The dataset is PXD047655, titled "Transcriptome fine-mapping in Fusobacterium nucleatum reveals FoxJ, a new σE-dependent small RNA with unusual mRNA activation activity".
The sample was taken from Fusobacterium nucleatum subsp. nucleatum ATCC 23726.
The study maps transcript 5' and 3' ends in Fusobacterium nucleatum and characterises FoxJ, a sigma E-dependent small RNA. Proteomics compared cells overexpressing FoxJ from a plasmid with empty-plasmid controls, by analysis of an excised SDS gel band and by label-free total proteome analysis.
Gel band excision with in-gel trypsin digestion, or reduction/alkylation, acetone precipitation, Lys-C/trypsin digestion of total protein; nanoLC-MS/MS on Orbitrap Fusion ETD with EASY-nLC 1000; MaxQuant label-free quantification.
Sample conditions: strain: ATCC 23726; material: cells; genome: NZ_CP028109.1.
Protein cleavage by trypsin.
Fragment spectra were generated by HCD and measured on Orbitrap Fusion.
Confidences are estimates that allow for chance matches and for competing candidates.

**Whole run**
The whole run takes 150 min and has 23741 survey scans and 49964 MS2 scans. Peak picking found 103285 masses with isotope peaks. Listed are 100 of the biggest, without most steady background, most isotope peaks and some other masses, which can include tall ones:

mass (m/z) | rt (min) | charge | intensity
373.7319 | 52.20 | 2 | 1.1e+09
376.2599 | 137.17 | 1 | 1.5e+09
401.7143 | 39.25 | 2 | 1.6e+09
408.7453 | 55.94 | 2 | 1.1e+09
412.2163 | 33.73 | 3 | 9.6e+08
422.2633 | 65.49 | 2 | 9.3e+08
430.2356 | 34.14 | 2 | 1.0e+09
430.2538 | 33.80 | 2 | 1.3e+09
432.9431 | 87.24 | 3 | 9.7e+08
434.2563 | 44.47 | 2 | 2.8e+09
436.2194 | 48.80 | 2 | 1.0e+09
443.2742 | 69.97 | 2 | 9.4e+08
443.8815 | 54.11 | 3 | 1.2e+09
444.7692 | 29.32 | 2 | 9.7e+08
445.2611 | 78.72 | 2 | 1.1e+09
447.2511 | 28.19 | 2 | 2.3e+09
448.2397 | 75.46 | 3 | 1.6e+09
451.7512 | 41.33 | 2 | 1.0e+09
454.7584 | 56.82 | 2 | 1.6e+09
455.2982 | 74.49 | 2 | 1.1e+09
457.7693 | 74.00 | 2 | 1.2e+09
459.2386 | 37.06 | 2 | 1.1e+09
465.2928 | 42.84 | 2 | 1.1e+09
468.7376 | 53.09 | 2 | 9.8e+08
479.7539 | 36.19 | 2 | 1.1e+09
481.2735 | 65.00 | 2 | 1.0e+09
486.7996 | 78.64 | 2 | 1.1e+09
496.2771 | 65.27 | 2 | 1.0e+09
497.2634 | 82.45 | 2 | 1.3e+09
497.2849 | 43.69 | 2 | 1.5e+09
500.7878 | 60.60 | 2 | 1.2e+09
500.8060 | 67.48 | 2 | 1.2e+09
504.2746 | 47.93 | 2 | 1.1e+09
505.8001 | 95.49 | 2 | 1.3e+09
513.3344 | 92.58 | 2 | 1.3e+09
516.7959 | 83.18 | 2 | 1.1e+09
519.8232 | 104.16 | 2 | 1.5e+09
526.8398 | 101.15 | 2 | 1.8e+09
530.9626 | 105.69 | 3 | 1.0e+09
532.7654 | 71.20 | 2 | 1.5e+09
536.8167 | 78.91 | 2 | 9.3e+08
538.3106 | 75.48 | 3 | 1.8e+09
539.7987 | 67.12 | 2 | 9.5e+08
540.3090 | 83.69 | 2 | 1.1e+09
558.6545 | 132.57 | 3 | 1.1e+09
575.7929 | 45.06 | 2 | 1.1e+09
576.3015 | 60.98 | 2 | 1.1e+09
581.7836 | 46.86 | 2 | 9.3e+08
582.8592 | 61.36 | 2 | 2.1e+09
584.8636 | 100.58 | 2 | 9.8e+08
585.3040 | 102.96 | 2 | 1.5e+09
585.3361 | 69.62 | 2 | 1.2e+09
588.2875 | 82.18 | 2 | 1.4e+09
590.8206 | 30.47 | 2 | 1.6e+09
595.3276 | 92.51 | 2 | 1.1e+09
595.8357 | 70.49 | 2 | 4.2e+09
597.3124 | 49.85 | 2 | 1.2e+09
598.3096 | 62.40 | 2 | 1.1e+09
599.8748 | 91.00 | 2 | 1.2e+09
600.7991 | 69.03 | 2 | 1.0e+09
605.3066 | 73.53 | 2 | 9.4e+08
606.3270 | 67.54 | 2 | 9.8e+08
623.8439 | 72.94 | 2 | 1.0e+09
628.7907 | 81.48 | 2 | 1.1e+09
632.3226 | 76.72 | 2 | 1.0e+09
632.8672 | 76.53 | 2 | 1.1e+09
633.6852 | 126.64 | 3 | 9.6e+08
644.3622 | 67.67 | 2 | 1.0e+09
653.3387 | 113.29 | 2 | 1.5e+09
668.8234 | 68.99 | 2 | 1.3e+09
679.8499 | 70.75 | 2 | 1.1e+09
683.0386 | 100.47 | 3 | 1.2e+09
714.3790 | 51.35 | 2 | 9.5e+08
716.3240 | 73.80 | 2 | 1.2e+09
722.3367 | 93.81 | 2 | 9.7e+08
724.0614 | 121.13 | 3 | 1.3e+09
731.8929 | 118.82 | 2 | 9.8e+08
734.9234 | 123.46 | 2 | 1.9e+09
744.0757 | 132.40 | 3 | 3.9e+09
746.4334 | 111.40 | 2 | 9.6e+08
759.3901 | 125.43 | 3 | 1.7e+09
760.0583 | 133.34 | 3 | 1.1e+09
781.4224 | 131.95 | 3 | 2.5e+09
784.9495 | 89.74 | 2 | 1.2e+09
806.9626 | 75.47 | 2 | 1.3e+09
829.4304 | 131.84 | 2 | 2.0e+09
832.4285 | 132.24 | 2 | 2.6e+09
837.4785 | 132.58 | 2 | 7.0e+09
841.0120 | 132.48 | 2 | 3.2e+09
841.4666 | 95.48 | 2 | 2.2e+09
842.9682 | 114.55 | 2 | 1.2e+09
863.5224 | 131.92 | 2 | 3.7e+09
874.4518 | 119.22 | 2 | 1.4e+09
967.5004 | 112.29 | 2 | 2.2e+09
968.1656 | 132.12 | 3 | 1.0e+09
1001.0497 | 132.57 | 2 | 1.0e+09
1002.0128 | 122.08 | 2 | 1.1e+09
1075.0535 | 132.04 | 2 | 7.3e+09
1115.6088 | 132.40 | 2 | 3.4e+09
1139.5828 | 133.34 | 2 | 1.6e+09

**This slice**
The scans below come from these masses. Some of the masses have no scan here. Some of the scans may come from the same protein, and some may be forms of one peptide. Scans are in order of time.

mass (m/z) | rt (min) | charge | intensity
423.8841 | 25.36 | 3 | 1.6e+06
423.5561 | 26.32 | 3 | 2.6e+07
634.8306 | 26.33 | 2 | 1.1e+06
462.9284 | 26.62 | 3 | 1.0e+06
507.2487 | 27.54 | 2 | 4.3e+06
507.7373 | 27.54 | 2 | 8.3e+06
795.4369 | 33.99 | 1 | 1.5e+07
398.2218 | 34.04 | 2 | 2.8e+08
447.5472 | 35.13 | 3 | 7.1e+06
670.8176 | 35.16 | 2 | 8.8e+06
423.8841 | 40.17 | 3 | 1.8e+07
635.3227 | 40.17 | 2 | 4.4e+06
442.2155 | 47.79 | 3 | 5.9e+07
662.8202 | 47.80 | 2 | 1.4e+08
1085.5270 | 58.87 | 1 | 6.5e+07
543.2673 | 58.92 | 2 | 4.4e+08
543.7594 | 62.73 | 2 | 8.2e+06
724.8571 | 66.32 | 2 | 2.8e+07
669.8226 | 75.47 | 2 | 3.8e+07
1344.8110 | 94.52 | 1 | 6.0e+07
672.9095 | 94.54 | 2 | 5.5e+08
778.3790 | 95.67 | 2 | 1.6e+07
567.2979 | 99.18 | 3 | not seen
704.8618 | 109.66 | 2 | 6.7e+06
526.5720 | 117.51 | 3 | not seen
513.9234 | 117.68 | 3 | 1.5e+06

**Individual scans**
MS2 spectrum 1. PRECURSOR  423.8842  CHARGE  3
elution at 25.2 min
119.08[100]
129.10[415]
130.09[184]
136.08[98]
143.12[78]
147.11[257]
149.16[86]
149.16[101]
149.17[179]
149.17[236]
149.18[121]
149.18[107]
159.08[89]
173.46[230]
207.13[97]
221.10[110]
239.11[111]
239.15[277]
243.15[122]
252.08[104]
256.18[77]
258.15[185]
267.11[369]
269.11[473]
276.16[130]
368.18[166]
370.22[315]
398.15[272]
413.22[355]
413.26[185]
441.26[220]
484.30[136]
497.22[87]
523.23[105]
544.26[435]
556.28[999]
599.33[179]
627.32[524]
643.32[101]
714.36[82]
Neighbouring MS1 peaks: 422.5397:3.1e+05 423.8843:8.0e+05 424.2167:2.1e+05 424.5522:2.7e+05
Candidate: VRNAN[+0.9840]AVMHEK
Estimated probability: 0.98
Assignments:
- y1 +K, 147.11
- y2 +E, 276.16
- y3 +H, 413.22
- y4 +M, 544.26
- y5 +V, 643.32
- y6 +A, 714.36
- b2 +VR, 256.18
- b3 +N, 370.22
- b4 +A, 441.26
- b5 +N[+0.9840], 556.28
- b6 +A, 627.32
- y1-H2O, 129.10
- y1-NH3, 130.09
- y2-H2O, 258.15
- b2-NH3, 239.15
- a4, 413.26
- a6, 599.33
- internal HE-CO, 239.11
- internal HE, 267.11
- internal MH, 269.11
- internal VMH, 368.18
- internal MHE, 398.15
- internal VMHE, 497.22

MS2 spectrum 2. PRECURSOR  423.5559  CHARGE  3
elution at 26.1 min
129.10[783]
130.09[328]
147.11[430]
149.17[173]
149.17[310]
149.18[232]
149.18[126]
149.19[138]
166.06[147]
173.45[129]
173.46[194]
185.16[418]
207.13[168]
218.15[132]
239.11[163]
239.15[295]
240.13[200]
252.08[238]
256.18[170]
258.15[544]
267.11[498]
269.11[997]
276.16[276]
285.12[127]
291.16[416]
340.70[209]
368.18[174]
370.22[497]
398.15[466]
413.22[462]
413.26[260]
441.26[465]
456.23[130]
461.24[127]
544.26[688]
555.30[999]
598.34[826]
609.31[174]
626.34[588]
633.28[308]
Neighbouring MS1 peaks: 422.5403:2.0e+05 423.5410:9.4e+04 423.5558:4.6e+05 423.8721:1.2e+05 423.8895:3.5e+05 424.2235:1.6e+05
Against scan 1, the neutral mass is about 0.98 Da lighter. Recurring here: scan 1's b2, b3, b4, y1, y2, y3 and y4. Moved by the same mass: scan 1's b5 to 555.30, b6 to 626.34.
Candidate: VRNANAVMHEK
Estimated probability: 0.99
Assignments:
- y1 +K, 147.11
- y2 +E, 276.16
- y3 +H, 413.22
- y4 +M, 544.26
- b2 +VR, 256.18
- b3 +N, 370.22
- b4 +A, 441.26
- b5 +N, 555.30
- b6 +A, 626.34
- y1-H2O, 129.10
- y1-NH3, 130.09
- y2-H2O, 258.15
- b2-NH3, 239.15
- b6-NH3, 609.31
- a4, 413.26
- a6, 598.34
- internal HE-CO, 239.11
- internal HE, 267.11
- internal MH, 269.11
- internal VMH, 368.18
- internal MHE, 398.15
- internal RNAN, 456.23

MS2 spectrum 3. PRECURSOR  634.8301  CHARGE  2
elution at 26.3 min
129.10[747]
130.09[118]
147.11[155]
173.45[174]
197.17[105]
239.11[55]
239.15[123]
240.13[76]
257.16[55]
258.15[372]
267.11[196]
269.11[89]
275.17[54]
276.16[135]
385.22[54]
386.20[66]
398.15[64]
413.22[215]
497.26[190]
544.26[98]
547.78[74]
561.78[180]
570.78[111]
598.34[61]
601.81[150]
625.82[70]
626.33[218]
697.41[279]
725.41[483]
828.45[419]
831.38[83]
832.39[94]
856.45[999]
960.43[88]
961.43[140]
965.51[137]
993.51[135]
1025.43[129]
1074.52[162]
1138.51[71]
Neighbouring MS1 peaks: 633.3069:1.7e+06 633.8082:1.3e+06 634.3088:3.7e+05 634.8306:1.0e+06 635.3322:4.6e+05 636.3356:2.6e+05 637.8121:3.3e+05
The same neutral mass as scan 2, in a different charge state and at about the same time. The peaks in common include that scan's b6, y1, y2, y3 and y4.
Candidate: VRNANAVMHEK
Estimated probability: 0.99
Assignments:
- y1 +K, 147.11
- y2 +E, 276.16
- y3 +H, 413.22
- y4 +M, 544.26
- b6, 626.33
- b7 +V, 725.41
- b8 +M, 856.45
- b9 +H, 993.51
- b9++, 497.26
- b10++ +E, 561.78
- y1-H2O, 129.10
- y1-NH3, 130.09
- y2-H2O, 258.15
- b2-NH3, 239.15
- a6, 598.34
- a7, 697.41
- a8, 828.45
- a9, 965.51
- parent-H2O++, 625.82
- internal HE-CO, 239.11
- internal HE, 267.11
- internal MH, 269.11
- internal MHE, 398.15

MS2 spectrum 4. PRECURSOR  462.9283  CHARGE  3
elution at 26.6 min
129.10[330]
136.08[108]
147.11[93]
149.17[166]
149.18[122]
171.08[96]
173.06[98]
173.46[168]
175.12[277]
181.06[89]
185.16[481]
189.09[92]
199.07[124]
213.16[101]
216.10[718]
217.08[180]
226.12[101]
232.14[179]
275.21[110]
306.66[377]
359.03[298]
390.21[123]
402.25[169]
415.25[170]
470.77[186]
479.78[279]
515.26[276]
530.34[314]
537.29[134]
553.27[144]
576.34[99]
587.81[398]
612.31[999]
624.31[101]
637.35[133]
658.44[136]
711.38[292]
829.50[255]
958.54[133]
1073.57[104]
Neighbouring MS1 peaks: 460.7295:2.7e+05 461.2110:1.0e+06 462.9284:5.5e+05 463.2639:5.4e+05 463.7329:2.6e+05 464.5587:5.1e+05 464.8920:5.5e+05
Candidate: IVTDEGNKKNIR
Estimated probability: 0.99
Assignments:
- y1 +R, 175.12
- y3 +NI, 402.25
- y4 +K, 530.34
- y5 +K, 658.44
- y7 +GN, 829.50
- y7++, 415.25
- y8 +E, 958.54
- y8++, 479.78
- y9 +D, 1073.57
- y9++, 537.29
- y10++ +T, 587.81
- y11++ +V, 637.35
- b2 +IV, 213.16
- y8-H2O++, 470.77
- a2, 185.16

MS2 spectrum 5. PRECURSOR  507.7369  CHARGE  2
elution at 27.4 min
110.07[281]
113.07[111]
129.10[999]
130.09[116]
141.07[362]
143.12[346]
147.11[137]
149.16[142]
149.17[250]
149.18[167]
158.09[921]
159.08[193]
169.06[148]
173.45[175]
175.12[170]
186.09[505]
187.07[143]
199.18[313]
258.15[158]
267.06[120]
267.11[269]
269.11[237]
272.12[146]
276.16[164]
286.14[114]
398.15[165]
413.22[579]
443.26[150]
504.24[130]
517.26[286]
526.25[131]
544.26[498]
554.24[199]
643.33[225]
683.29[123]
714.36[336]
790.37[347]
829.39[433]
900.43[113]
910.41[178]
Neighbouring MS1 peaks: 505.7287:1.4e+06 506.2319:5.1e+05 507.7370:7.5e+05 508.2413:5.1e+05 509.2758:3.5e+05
Relative to scan 1, this peptide measures about 255.17 Da lighter. Recurring here: scan 1's y1, y2, y3, y4, y5 and y6. Moved by the same mass: scan 1's b4 to 186.09 (b2 here).
Candidate: NAN[+0.9840]AVMHEK
Estimated probability: 0.99
Assignments:
- y1 +K, 147.11
- y2 +E, 276.16
- y3 +H, 413.22
- y4 +M, 544.26
- y5 +V, 643.33
- y6 +A, 714.36
- y7 +N[+0.9840], 829.39
- y8 +A, 900.43
- b2 +NA, 186.09
- y1-H2O, 129.10
- y1-NH3, 130.09
- y2-H2O, 258.15
- y4-H2O, 526.25
- b2-NH3, 169.06
- a2, 158.09
- internal AN[+0.9840]-CO, 159.08
- internal AN[+0.9840], 187.07
- internal HE, 267.11
- internal MH, 269.11
- internal N[+0.9840]AV, 286.14
- internal MHE, 398.15
- Imm-H, 110.07

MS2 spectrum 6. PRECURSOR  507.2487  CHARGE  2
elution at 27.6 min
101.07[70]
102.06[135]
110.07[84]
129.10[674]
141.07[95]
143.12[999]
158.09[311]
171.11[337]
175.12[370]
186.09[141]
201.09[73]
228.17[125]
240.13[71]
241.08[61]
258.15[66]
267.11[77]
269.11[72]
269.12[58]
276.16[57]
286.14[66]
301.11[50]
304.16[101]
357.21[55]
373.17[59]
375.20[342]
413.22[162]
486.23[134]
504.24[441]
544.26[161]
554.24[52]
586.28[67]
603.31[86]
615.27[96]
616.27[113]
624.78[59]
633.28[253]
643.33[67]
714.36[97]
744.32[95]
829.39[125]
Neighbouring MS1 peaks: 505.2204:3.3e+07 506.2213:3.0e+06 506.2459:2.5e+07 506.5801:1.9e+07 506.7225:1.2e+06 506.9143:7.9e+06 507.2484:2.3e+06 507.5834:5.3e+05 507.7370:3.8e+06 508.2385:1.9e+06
Compared with scan 5, this peptide measures about 0.98 Da lighter. The peaks in common include that scan's b2, y2, y3, y4, y5 and y6.
Candidate: NANAVMHEK
Estimated probability: 0.90
Assignments:
- y2 +EK, 276.16
- y3 +H, 413.22
- y4 +M, 544.26
- y5 +V, 643.33
- y6 +A, 714.36
- b2 +NA, 186.09
- y1-H2O, 129.10
- y2-H2O, 258.15
- a2, 158.09
- Imm-E, 102.06
- Imm-H, 110.07

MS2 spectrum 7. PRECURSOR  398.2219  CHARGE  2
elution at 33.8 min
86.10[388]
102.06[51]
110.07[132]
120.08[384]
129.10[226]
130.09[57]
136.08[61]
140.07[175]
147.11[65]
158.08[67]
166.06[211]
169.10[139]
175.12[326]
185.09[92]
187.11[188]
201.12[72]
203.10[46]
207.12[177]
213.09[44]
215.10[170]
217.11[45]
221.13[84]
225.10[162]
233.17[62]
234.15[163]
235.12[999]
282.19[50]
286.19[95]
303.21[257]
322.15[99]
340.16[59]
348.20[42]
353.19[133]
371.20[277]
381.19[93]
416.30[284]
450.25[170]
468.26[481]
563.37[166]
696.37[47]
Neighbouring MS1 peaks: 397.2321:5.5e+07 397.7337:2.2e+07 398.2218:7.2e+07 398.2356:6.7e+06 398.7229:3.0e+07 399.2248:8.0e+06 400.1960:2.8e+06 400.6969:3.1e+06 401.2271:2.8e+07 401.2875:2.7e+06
Candidate: VDIPHSK
Estimated probability: 0.99
Assignments:
- y1 +K, 147.11
- y2 +S, 234.15
- y3 +H, 371.20
- y4 +P, 468.26
- y6 +DI, 696.37
- b2 +VD, 215.10
- y1-H2O, 129.10
- y1-NH3, 130.09
- y3-H2O, 353.19
- y4-H2O, 450.25
- a2, 187.11
- internal PHS, 322.15
- internal IPH, 348.20
- Imm-L/I, 86.10
- Imm-H, 110.07

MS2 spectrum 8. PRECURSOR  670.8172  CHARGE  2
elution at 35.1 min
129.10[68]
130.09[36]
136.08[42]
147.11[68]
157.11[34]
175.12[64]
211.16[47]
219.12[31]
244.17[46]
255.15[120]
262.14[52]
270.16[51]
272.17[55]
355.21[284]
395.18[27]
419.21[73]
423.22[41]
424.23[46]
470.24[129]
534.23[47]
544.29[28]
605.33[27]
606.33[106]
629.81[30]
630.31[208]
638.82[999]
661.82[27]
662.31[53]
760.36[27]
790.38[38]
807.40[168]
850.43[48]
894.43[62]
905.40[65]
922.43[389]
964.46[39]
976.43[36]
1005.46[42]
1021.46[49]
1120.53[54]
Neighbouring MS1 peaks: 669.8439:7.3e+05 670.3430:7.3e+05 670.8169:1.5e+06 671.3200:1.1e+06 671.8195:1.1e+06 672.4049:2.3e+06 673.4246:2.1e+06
Candidate: RVYSSVDDM[+15.9949]PR
Estimated probability: 0.90
Assignments:
- y1 +R, 175.12
- y2 +P, 272.17
- y3 +M[+15.9949], 419.21
- y4 +D, 534.23
- b7, 807.40
- b8 +D, 922.43
- y1-H2O, 157.11
- y2-NH3, 255.15
- y3-CH4SO, 355.21
- y4-CH4SO, 470.24
- y9-CH4SO, 1021.46
- y10-CH4SO, 1120.53
- b7-NH3, 790.38
- b8-NH3, 905.40
- b9-CH4SO, 1005.46
- a8, 894.43
- parent-CH4SO++, 638.82
- parent-H2O++, 661.82
- parent-NH3++, 662.31
- Imm-Y, 136.08

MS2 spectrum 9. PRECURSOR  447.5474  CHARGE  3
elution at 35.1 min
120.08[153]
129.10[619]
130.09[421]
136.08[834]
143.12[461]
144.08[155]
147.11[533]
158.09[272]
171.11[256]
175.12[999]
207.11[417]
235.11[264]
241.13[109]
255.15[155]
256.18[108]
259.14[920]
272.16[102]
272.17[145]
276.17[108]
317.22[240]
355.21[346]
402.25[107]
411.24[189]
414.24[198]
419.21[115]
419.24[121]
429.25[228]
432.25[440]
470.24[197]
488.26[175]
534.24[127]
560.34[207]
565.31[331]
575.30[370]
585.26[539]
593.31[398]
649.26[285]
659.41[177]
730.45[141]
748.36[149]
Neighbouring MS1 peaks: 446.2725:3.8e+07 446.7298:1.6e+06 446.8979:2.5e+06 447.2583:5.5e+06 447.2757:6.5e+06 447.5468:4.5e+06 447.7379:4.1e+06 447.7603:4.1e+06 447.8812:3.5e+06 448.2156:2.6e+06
Same neutral mass as scan 8, in a different charge state and at about the same time. Recurring here: scan 8's y1, y2, y3 and y4.
Candidate: RVYSSVDDM[+15.9949]PR
Estimated probability: 0.99
Assignments:
- y1 +R, 175.12
- y2 +P, 272.17
- y3 +M[+15.9949], 419.21
- y4 +D, 534.24
- y5 +D, 649.26
- b2 +RV, 256.18
- b3 +Y, 419.24
- b5 +SS, 593.31
- y1-NH3, 158.09
- y2-NH3, 255.15
- y3-CH4SO, 355.21
- y4-CH4SO, 470.24
- y5-CH4SO, 585.26
- b2-NH3++, 120.08
- b4-H2O, 488.26
- b5-H2O, 575.30
- a5, 565.31
- Imm-Y, 136.08

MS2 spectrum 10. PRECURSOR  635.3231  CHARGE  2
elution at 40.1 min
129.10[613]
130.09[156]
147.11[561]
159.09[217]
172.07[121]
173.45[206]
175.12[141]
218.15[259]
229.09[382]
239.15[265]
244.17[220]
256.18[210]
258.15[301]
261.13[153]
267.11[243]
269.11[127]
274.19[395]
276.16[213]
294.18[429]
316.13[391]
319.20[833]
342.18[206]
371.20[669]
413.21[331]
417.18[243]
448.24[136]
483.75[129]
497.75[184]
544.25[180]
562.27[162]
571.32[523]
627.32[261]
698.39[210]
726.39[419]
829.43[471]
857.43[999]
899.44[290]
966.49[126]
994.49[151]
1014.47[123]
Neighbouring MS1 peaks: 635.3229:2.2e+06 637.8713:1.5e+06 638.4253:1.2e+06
Same neutral mass as scan 1, at another charge, but 15 min later. A modification may sit on another residue here, which would move the fragments between the two sites. Recurring here: that scan's b2, b6, y1, y2, y3 and y4.
Candidate: VRN[+0.9840]ANAVMHEK
Estimated probability: 0.99
Assignments:
- y1 +K, 147.11
- y2 +E, 276.16
- y3 +H, 413.21
- y4 +M, 544.25
- y8, 899.44
- y9 +N[+0.9840], 1014.47
- b2 +VR, 256.18
- b3 +N[+0.9840], 371.20
- b6 +ANA, 627.32
- b7 +V, 726.39
- b8 +M, 857.43
- b9 +H, 994.49
- b9++, 497.75
- b10++ +E, 562.27
- y1-H2O, 129.10
- y1-NH3, 130.09
- y2-H2O, 258.15
- b2-NH3, 239.15
- a7, 698.39
- a8, 829.43
- a9, 966.49
- internal HE, 267.11
- internal MH, 269.11

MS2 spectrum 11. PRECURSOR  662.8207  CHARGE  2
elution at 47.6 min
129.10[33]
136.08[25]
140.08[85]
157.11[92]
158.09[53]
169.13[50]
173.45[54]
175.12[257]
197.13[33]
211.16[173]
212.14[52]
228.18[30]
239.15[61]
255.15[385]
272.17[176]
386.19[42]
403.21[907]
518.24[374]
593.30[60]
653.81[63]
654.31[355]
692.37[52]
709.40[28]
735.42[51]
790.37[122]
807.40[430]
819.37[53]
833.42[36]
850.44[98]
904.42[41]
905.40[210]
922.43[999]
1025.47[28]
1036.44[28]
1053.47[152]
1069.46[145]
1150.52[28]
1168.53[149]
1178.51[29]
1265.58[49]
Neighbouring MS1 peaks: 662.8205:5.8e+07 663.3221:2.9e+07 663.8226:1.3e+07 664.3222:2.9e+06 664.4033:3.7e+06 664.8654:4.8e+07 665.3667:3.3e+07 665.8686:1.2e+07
Against scan 8, this peptide measures about 15.99 Da lighter. Shared peaks include scan 8's b7, b8, y1 and y2. Moved by the same mass: that scan's y3 to 403.21, y4 to 518.24.
Candidate: RVYSSVDDMPR
Estimated probability: 0.99
Assignments:
- y1 +R, 175.12
- y2 +P, 272.17
- y3 +M, 403.21
- y4 +D, 518.24
- y7 +SVD, 819.37
- y9 +YS, 1069.46
- y10 +V, 1168.53
- b5, 593.30
- b6 +V, 692.37
- b7 +D, 807.40
- b8 +D, 922.43
- b9 +M, 1053.47
- b10 +P, 1150.52
- y1-H2O, 157.11
- y1-NH3, 158.09
- y2-NH3, 255.15
- y3-NH3, 386.19
- b2-NH3, 239.15
- b7-NH3, 790.37
- b8-H2O, 904.42
- b8-NH3, 905.40
- b9-NH3, 1036.44
- a2, 228.18
- a9, 1025.47
- parent-H2O++, 653.81
- parent-NH3++, 654.31
- Imm-Y, 136.08

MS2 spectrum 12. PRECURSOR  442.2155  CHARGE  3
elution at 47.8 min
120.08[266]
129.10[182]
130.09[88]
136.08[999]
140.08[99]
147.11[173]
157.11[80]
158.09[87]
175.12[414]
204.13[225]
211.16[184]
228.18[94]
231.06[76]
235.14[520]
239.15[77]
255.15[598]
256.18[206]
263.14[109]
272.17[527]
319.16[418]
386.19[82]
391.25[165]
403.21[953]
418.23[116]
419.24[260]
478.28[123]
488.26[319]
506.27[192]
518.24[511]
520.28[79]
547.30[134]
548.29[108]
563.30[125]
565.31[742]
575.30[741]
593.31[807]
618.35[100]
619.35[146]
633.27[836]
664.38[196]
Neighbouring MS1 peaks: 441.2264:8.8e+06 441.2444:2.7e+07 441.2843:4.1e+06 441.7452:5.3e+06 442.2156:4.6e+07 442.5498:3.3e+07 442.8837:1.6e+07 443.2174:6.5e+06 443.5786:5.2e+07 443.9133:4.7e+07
The same neutral mass as scan 11, at another charge and at about the same time. Recurring here: that scan's b5, y1, y2, y3 and y4.
Candidate: RVYSSVDDMPR
Estimated probability: 0.99
Assignments:
- y1 +R, 175.12
- y2 +P, 272.17
- y3 +M, 403.21
- y4 +D, 518.24
- y5 +D, 633.27
- b2 +RV, 256.18
- b3 +Y, 419.24
- b4 +S, 506.27
- b5 +S, 593.31
- y1-H2O, 157.11
- y1-NH3, 158.09
- y2-NH3, 255.15
- y3-NH3, 386.19
- b2-NH3, 239.15
- b2-NH3++, 120.08
- b4-H2O, 488.26
- b5-H2O, 575.30
- a2, 228.18
- a3, 391.25
- a4, 478.28
- a5, 565.31
- internal DD, 231.06
- internal VY-CO, 235.14
- internal VY, 263.14
- Imm-Y, 136.08

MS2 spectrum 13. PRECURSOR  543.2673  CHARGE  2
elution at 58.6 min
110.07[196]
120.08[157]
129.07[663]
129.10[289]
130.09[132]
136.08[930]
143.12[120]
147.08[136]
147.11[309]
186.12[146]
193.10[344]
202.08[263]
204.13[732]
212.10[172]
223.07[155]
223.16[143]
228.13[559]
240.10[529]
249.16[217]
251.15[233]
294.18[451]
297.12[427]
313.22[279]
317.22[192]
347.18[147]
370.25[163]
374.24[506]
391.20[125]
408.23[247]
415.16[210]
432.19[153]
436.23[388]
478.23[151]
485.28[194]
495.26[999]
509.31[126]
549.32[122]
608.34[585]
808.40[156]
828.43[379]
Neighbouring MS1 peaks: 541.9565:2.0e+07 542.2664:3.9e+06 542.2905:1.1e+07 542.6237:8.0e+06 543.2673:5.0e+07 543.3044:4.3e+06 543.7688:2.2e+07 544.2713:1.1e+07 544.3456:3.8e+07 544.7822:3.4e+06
Candidate: EQGYISNFK
Estimated probability: 0.99
Assignments:
- y1 +K, 147.11
- y2 +F, 294.18
- y3 +N, 408.23
- y4 +S, 495.26
- y5 +I, 608.34
- y7 +GY, 828.43
- y1-H2O, 129.10
- y1-NH3, 130.09
- y3-NH3, 391.20
- y4-NH3, 478.23
- b2-H2O, 240.10
- b3-H2O, 297.12
- internal SN, 202.08
- Imm-F, 120.08
- Imm-Y, 136.08

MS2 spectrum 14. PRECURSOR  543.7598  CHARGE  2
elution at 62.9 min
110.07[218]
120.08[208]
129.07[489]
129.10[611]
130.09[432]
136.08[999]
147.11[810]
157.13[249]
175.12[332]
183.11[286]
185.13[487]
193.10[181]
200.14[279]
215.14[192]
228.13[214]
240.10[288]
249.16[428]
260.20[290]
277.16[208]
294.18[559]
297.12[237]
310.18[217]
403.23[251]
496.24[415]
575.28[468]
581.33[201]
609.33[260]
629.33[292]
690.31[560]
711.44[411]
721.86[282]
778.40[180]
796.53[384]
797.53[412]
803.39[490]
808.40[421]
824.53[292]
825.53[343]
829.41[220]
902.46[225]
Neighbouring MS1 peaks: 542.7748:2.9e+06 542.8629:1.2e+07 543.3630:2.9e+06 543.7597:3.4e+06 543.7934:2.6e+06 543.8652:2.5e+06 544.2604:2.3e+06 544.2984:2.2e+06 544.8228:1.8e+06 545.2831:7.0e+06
Relative to scan 13, this peptide measures about 0.99 Da heavier. The peaks in common include that scan's y1 and y2. Shifted by that mass: that scan's y4 to 496.24, y5 to 609.33, y7 to 829.41.
Candidate: EQGYISN[+0.9840]FK
Estimated probability: 0.98
Assignments:
- y1 +K, 147.11
- y2 +F, 294.18
- y4 +SN[+0.9840], 496.24
- y5 +I, 609.33
- y7 +GY, 829.41
- y1-H2O, 129.10
- y1-NH3, 130.09
- y2-NH3, 277.16
- b2-H2O, 240.10
- b3-H2O, 297.12
- Imm-F, 120.08
- Imm-Y, 136.08

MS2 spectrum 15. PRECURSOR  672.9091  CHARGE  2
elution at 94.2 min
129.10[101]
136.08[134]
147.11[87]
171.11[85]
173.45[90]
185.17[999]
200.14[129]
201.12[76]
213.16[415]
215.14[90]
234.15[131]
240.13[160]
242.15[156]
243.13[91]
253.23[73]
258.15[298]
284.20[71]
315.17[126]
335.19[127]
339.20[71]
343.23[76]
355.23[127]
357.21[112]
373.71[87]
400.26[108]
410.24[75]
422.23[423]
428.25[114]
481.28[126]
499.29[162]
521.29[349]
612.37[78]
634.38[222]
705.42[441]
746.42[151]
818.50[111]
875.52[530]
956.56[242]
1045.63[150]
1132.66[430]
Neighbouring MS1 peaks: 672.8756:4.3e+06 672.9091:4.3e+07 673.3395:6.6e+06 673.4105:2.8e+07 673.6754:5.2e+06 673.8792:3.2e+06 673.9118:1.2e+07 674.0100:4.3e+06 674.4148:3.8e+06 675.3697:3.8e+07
Candidate: VLSGLGIAIVSTSK
Estimated probability: 0.99
Assignments:
- y1 +K, 147.11
- y2 +S, 234.15
- y3 +T, 335.19
- y4 +S, 422.23
- y5 +V, 521.29
- y6 +I, 634.38
- y7 +A, 705.42
- y8 +I, 818.50
- y9 +G, 875.52
- y11 +GL, 1045.63
- y12 +S, 1132.66
- b2 +VL, 213.16
- b4 +SG, 357.21
- y1-H2O, 129.10
- b4-H2O, 339.20
- a2, 185.17
- internal GL, 171.11
- internal LS, 201.12
- internal LSG-H2O, 240.13
- internal GIA, 242.15
- internal LSG, 258.15
- internal LGI, 284.20
- internal SGLG, 315.17
- internal LGIA, 355.23

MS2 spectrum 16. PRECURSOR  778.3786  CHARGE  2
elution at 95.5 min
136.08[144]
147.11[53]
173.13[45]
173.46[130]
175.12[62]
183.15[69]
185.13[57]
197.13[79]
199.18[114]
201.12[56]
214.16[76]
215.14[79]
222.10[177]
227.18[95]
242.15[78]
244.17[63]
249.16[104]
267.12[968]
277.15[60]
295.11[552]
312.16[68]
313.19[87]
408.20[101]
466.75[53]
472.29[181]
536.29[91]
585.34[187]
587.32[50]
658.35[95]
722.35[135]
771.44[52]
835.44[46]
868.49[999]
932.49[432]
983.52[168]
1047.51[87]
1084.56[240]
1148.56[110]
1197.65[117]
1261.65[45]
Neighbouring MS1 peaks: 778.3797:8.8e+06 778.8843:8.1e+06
Candidate: MYLTDPIADM[+15.9949]LTR
Estimated probability: 0.99
Assignments:
- y1 +R, 175.12
- y4 +M[+15.9949]LT, 536.29
- y6 +AD, 722.35
- y7 +I, 835.44
- y8 +P, 932.49
- y8++, 466.75
- y9 +D, 1047.51
- y10 +T, 1148.56
- y11 +L, 1261.65
- b2 +MY, 295.11
- b3 +L, 408.20
- y4-CH4SO, 472.29
- y5-CH4SO, 587.32
- y6-CH4SO, 658.35
- y7-CH4SO, 771.44
- y8-CH4SO, 868.49
- y9-CH4SO, 983.52
- y10-CH4SO, 1084.56
- y11-CH4SO, 1197.65
- a2, 267.12
- internal IA, 185.13
- internal LT-H2O, 197.13
- internal LT, 215.14
- internal YL-CO, 249.16
- internal YL, 277.15
- Imm-Y, 136.08

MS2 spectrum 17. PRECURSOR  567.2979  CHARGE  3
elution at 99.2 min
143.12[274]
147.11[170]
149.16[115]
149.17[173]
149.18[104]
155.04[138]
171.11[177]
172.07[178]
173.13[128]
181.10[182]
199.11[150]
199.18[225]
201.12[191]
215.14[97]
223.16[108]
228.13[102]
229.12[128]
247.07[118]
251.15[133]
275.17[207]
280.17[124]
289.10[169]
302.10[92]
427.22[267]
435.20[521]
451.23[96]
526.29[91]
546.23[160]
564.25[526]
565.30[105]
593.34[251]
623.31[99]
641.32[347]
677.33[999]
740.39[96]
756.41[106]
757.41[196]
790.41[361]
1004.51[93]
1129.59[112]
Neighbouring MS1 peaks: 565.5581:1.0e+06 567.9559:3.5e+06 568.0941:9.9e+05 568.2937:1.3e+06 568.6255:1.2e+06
Candidate: unknown
Part of the spectrum fits: GNPTVEVDVILEC[+57.0215]GAK (3+), giving y1 147.11, b2 172.07, y3 275.17, y4 435.20, y5 564.25, y6 677.33, y7 790.41, y9 1004.51

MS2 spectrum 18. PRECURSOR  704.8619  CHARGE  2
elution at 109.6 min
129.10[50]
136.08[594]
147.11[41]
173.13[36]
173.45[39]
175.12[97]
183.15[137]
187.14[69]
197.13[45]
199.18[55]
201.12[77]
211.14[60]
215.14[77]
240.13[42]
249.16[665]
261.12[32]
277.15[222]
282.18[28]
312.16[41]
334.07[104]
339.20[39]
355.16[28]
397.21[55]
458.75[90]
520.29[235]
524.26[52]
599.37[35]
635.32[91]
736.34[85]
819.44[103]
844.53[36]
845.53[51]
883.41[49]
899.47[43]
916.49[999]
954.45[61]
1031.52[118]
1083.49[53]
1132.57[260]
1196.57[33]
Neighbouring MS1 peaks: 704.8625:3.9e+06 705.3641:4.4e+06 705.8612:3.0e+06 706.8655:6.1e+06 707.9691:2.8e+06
Candidate: YLTDPIADMLTR
Estimated probability: 0.99
Assignments:
- y1 +R, 175.12
- y4 +MLT, 520.29
- y5 +D, 635.32
- y7 +IA, 819.44
- y8 +P, 916.49
- y8++, 458.75
- y9 +D, 1031.52
- y10 +T, 1132.57
- b2 +YL, 277.15
- y8-NH3, 899.47
- a2, 249.16
- internal PI-CO, 183.15
- internal PI, 211.14
- internal PIA, 282.18
- internal DPIA, 397.21
- Imm-Y, 136.08
Another precursor seems to contribute: ITLEAFPDYWR (2+), giving b2 215.14, y3 524.26, y5 736.34, y6 883.41, y7 954.45, y8 1083.49, y9 1196.57

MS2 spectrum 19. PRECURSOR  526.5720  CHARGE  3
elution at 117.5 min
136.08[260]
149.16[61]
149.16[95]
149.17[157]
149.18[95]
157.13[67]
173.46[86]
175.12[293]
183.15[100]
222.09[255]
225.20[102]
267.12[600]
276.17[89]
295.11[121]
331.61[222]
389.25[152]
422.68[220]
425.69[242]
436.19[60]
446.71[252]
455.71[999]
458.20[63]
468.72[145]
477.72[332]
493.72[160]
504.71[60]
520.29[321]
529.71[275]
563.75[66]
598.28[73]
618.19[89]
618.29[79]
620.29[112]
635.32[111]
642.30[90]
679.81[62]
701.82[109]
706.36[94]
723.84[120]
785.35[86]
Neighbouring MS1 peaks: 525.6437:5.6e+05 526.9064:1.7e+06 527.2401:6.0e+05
Against scan 18, the neutral mass is about 168.98 Da heavier. The peaks in common include that scan's y1, y4 and y5.
Candidate: MYLTDPIADMLTR with a calcium ion in place of two protons (+37.947 Da); the site is not settled
Estimated probability: 0.90
Assignments:
- y1 +R, 175.12
- y2 +T, 276.17
- y3 +L, 389.25
- y4 +M, 520.29
- y5 +D, 635.32
- y6 +A, 706.36
- y11++, 642.30
- y12++ +Y, 723.84
- b2 +MY, 295.11
- y5-NH3, 618.29
- a2, 267.12
- Imm-Y, 136.08

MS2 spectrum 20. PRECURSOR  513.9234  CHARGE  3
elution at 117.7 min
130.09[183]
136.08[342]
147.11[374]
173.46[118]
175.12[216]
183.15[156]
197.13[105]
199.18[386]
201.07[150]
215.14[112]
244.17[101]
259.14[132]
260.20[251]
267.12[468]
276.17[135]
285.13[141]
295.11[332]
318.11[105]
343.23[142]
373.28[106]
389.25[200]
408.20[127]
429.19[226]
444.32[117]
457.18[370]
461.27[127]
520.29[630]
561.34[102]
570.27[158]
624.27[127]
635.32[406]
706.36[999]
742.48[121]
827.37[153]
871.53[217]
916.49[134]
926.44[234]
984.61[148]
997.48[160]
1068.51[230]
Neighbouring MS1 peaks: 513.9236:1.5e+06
Compared with scan 16, the neutral mass is about 15.99 Da lighter. Recurring here: that scan's b2, b3 and y1. Shifted by that mass: scan 16's y4 to 520.29, y6 to 706.36, y8 to 916.49.
Candidate: MYLTDPIADMLTR
Estimated probability: 0.99
Assignments:
- y1 +R, 175.12
- y2 +T, 276.17
- y3 +L, 389.25
- y4 +M, 520.29
- y5 +D, 635.32
- y6 +A, 706.36
- y8 +PI, 916.49
- b2 +MY, 295.11
- b3 +L, 408.20
- b5 +TD, 624.27
- y2-NH3, 259.14
- a2, 267.12
- internal LT-H2O, 197.13
- internal LT, 215.14
- internal ADM, 318.11
- Imm-Y, 136.08
Another precursor seems to contribute: VGDFHIEGAVAALLK (3+), giving y1 147.11, y2 260.20, y3 373.28, y4 444.32, y8 742.48, y9 871.53, b9 926.44, y10 984.61

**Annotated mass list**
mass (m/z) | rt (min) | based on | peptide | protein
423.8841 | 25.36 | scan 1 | VRNAN[+0.9840]AVMHEK | rpsH
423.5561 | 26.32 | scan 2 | VRNANAVMHEK | rpsH
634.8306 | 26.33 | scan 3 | VRNANAVMHEK | rpsH
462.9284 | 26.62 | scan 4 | IVTDEGNKKNIR | rpsH
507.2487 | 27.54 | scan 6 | NANAVMHEK | rpsH
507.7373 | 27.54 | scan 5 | NAN[+0.9840]AVMHEK | rpsH
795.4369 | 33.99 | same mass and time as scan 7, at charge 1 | VDIPHSK | rpsH
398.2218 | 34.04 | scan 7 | VDIPHSK | rpsH
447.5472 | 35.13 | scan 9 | RVYSSVDDM[+15.9949]PR | rpsH
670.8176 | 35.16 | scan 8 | RVYSSVDDM[+15.9949]PR | rpsH
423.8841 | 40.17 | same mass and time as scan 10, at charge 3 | VRN[+0.9840]ANAVMHEK | rpsH
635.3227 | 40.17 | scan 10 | VRN[+0.9840]ANAVMHEK | rpsH
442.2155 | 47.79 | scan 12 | RVYSSVDDMPR | rpsH
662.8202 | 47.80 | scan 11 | RVYSSVDDMPR | rpsH
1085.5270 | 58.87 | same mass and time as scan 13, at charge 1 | EQGYISNFK | rpsH
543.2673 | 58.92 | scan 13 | EQGYISNFK | rpsH
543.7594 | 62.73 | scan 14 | EQGYISN[+0.9840]FK | rpsH
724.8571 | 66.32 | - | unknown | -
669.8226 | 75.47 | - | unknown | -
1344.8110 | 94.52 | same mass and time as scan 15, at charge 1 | VLSGLGIAIVSTSK | rpsH
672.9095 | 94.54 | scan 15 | VLSGLGIAIVSTSK | rpsH
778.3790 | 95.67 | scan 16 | MYLTDPIADM[+15.9949]LTR | rpsH
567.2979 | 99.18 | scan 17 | unknown | -
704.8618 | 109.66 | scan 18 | YLTDPIADMLTR | rpsH
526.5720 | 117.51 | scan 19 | MYLTDPIADMLTR plus a calcium ion in place of two protons (+37.947 Da), site not determined | rpsH
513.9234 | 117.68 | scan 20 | MYLTDPIADMLTR | rpsH

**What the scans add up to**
- Scans 1, 2, 3, 4, 5, 6, 7, 8, 9, 10, 11, 12, 13, 14, 15, 16, 18, 19 and 20: 9 peptides of Small ribosomal subunit protein uS8 (rpsH, Q8RIH0). These scans cover residues 1-31, 42-62 and 86-110 of its 132 residues.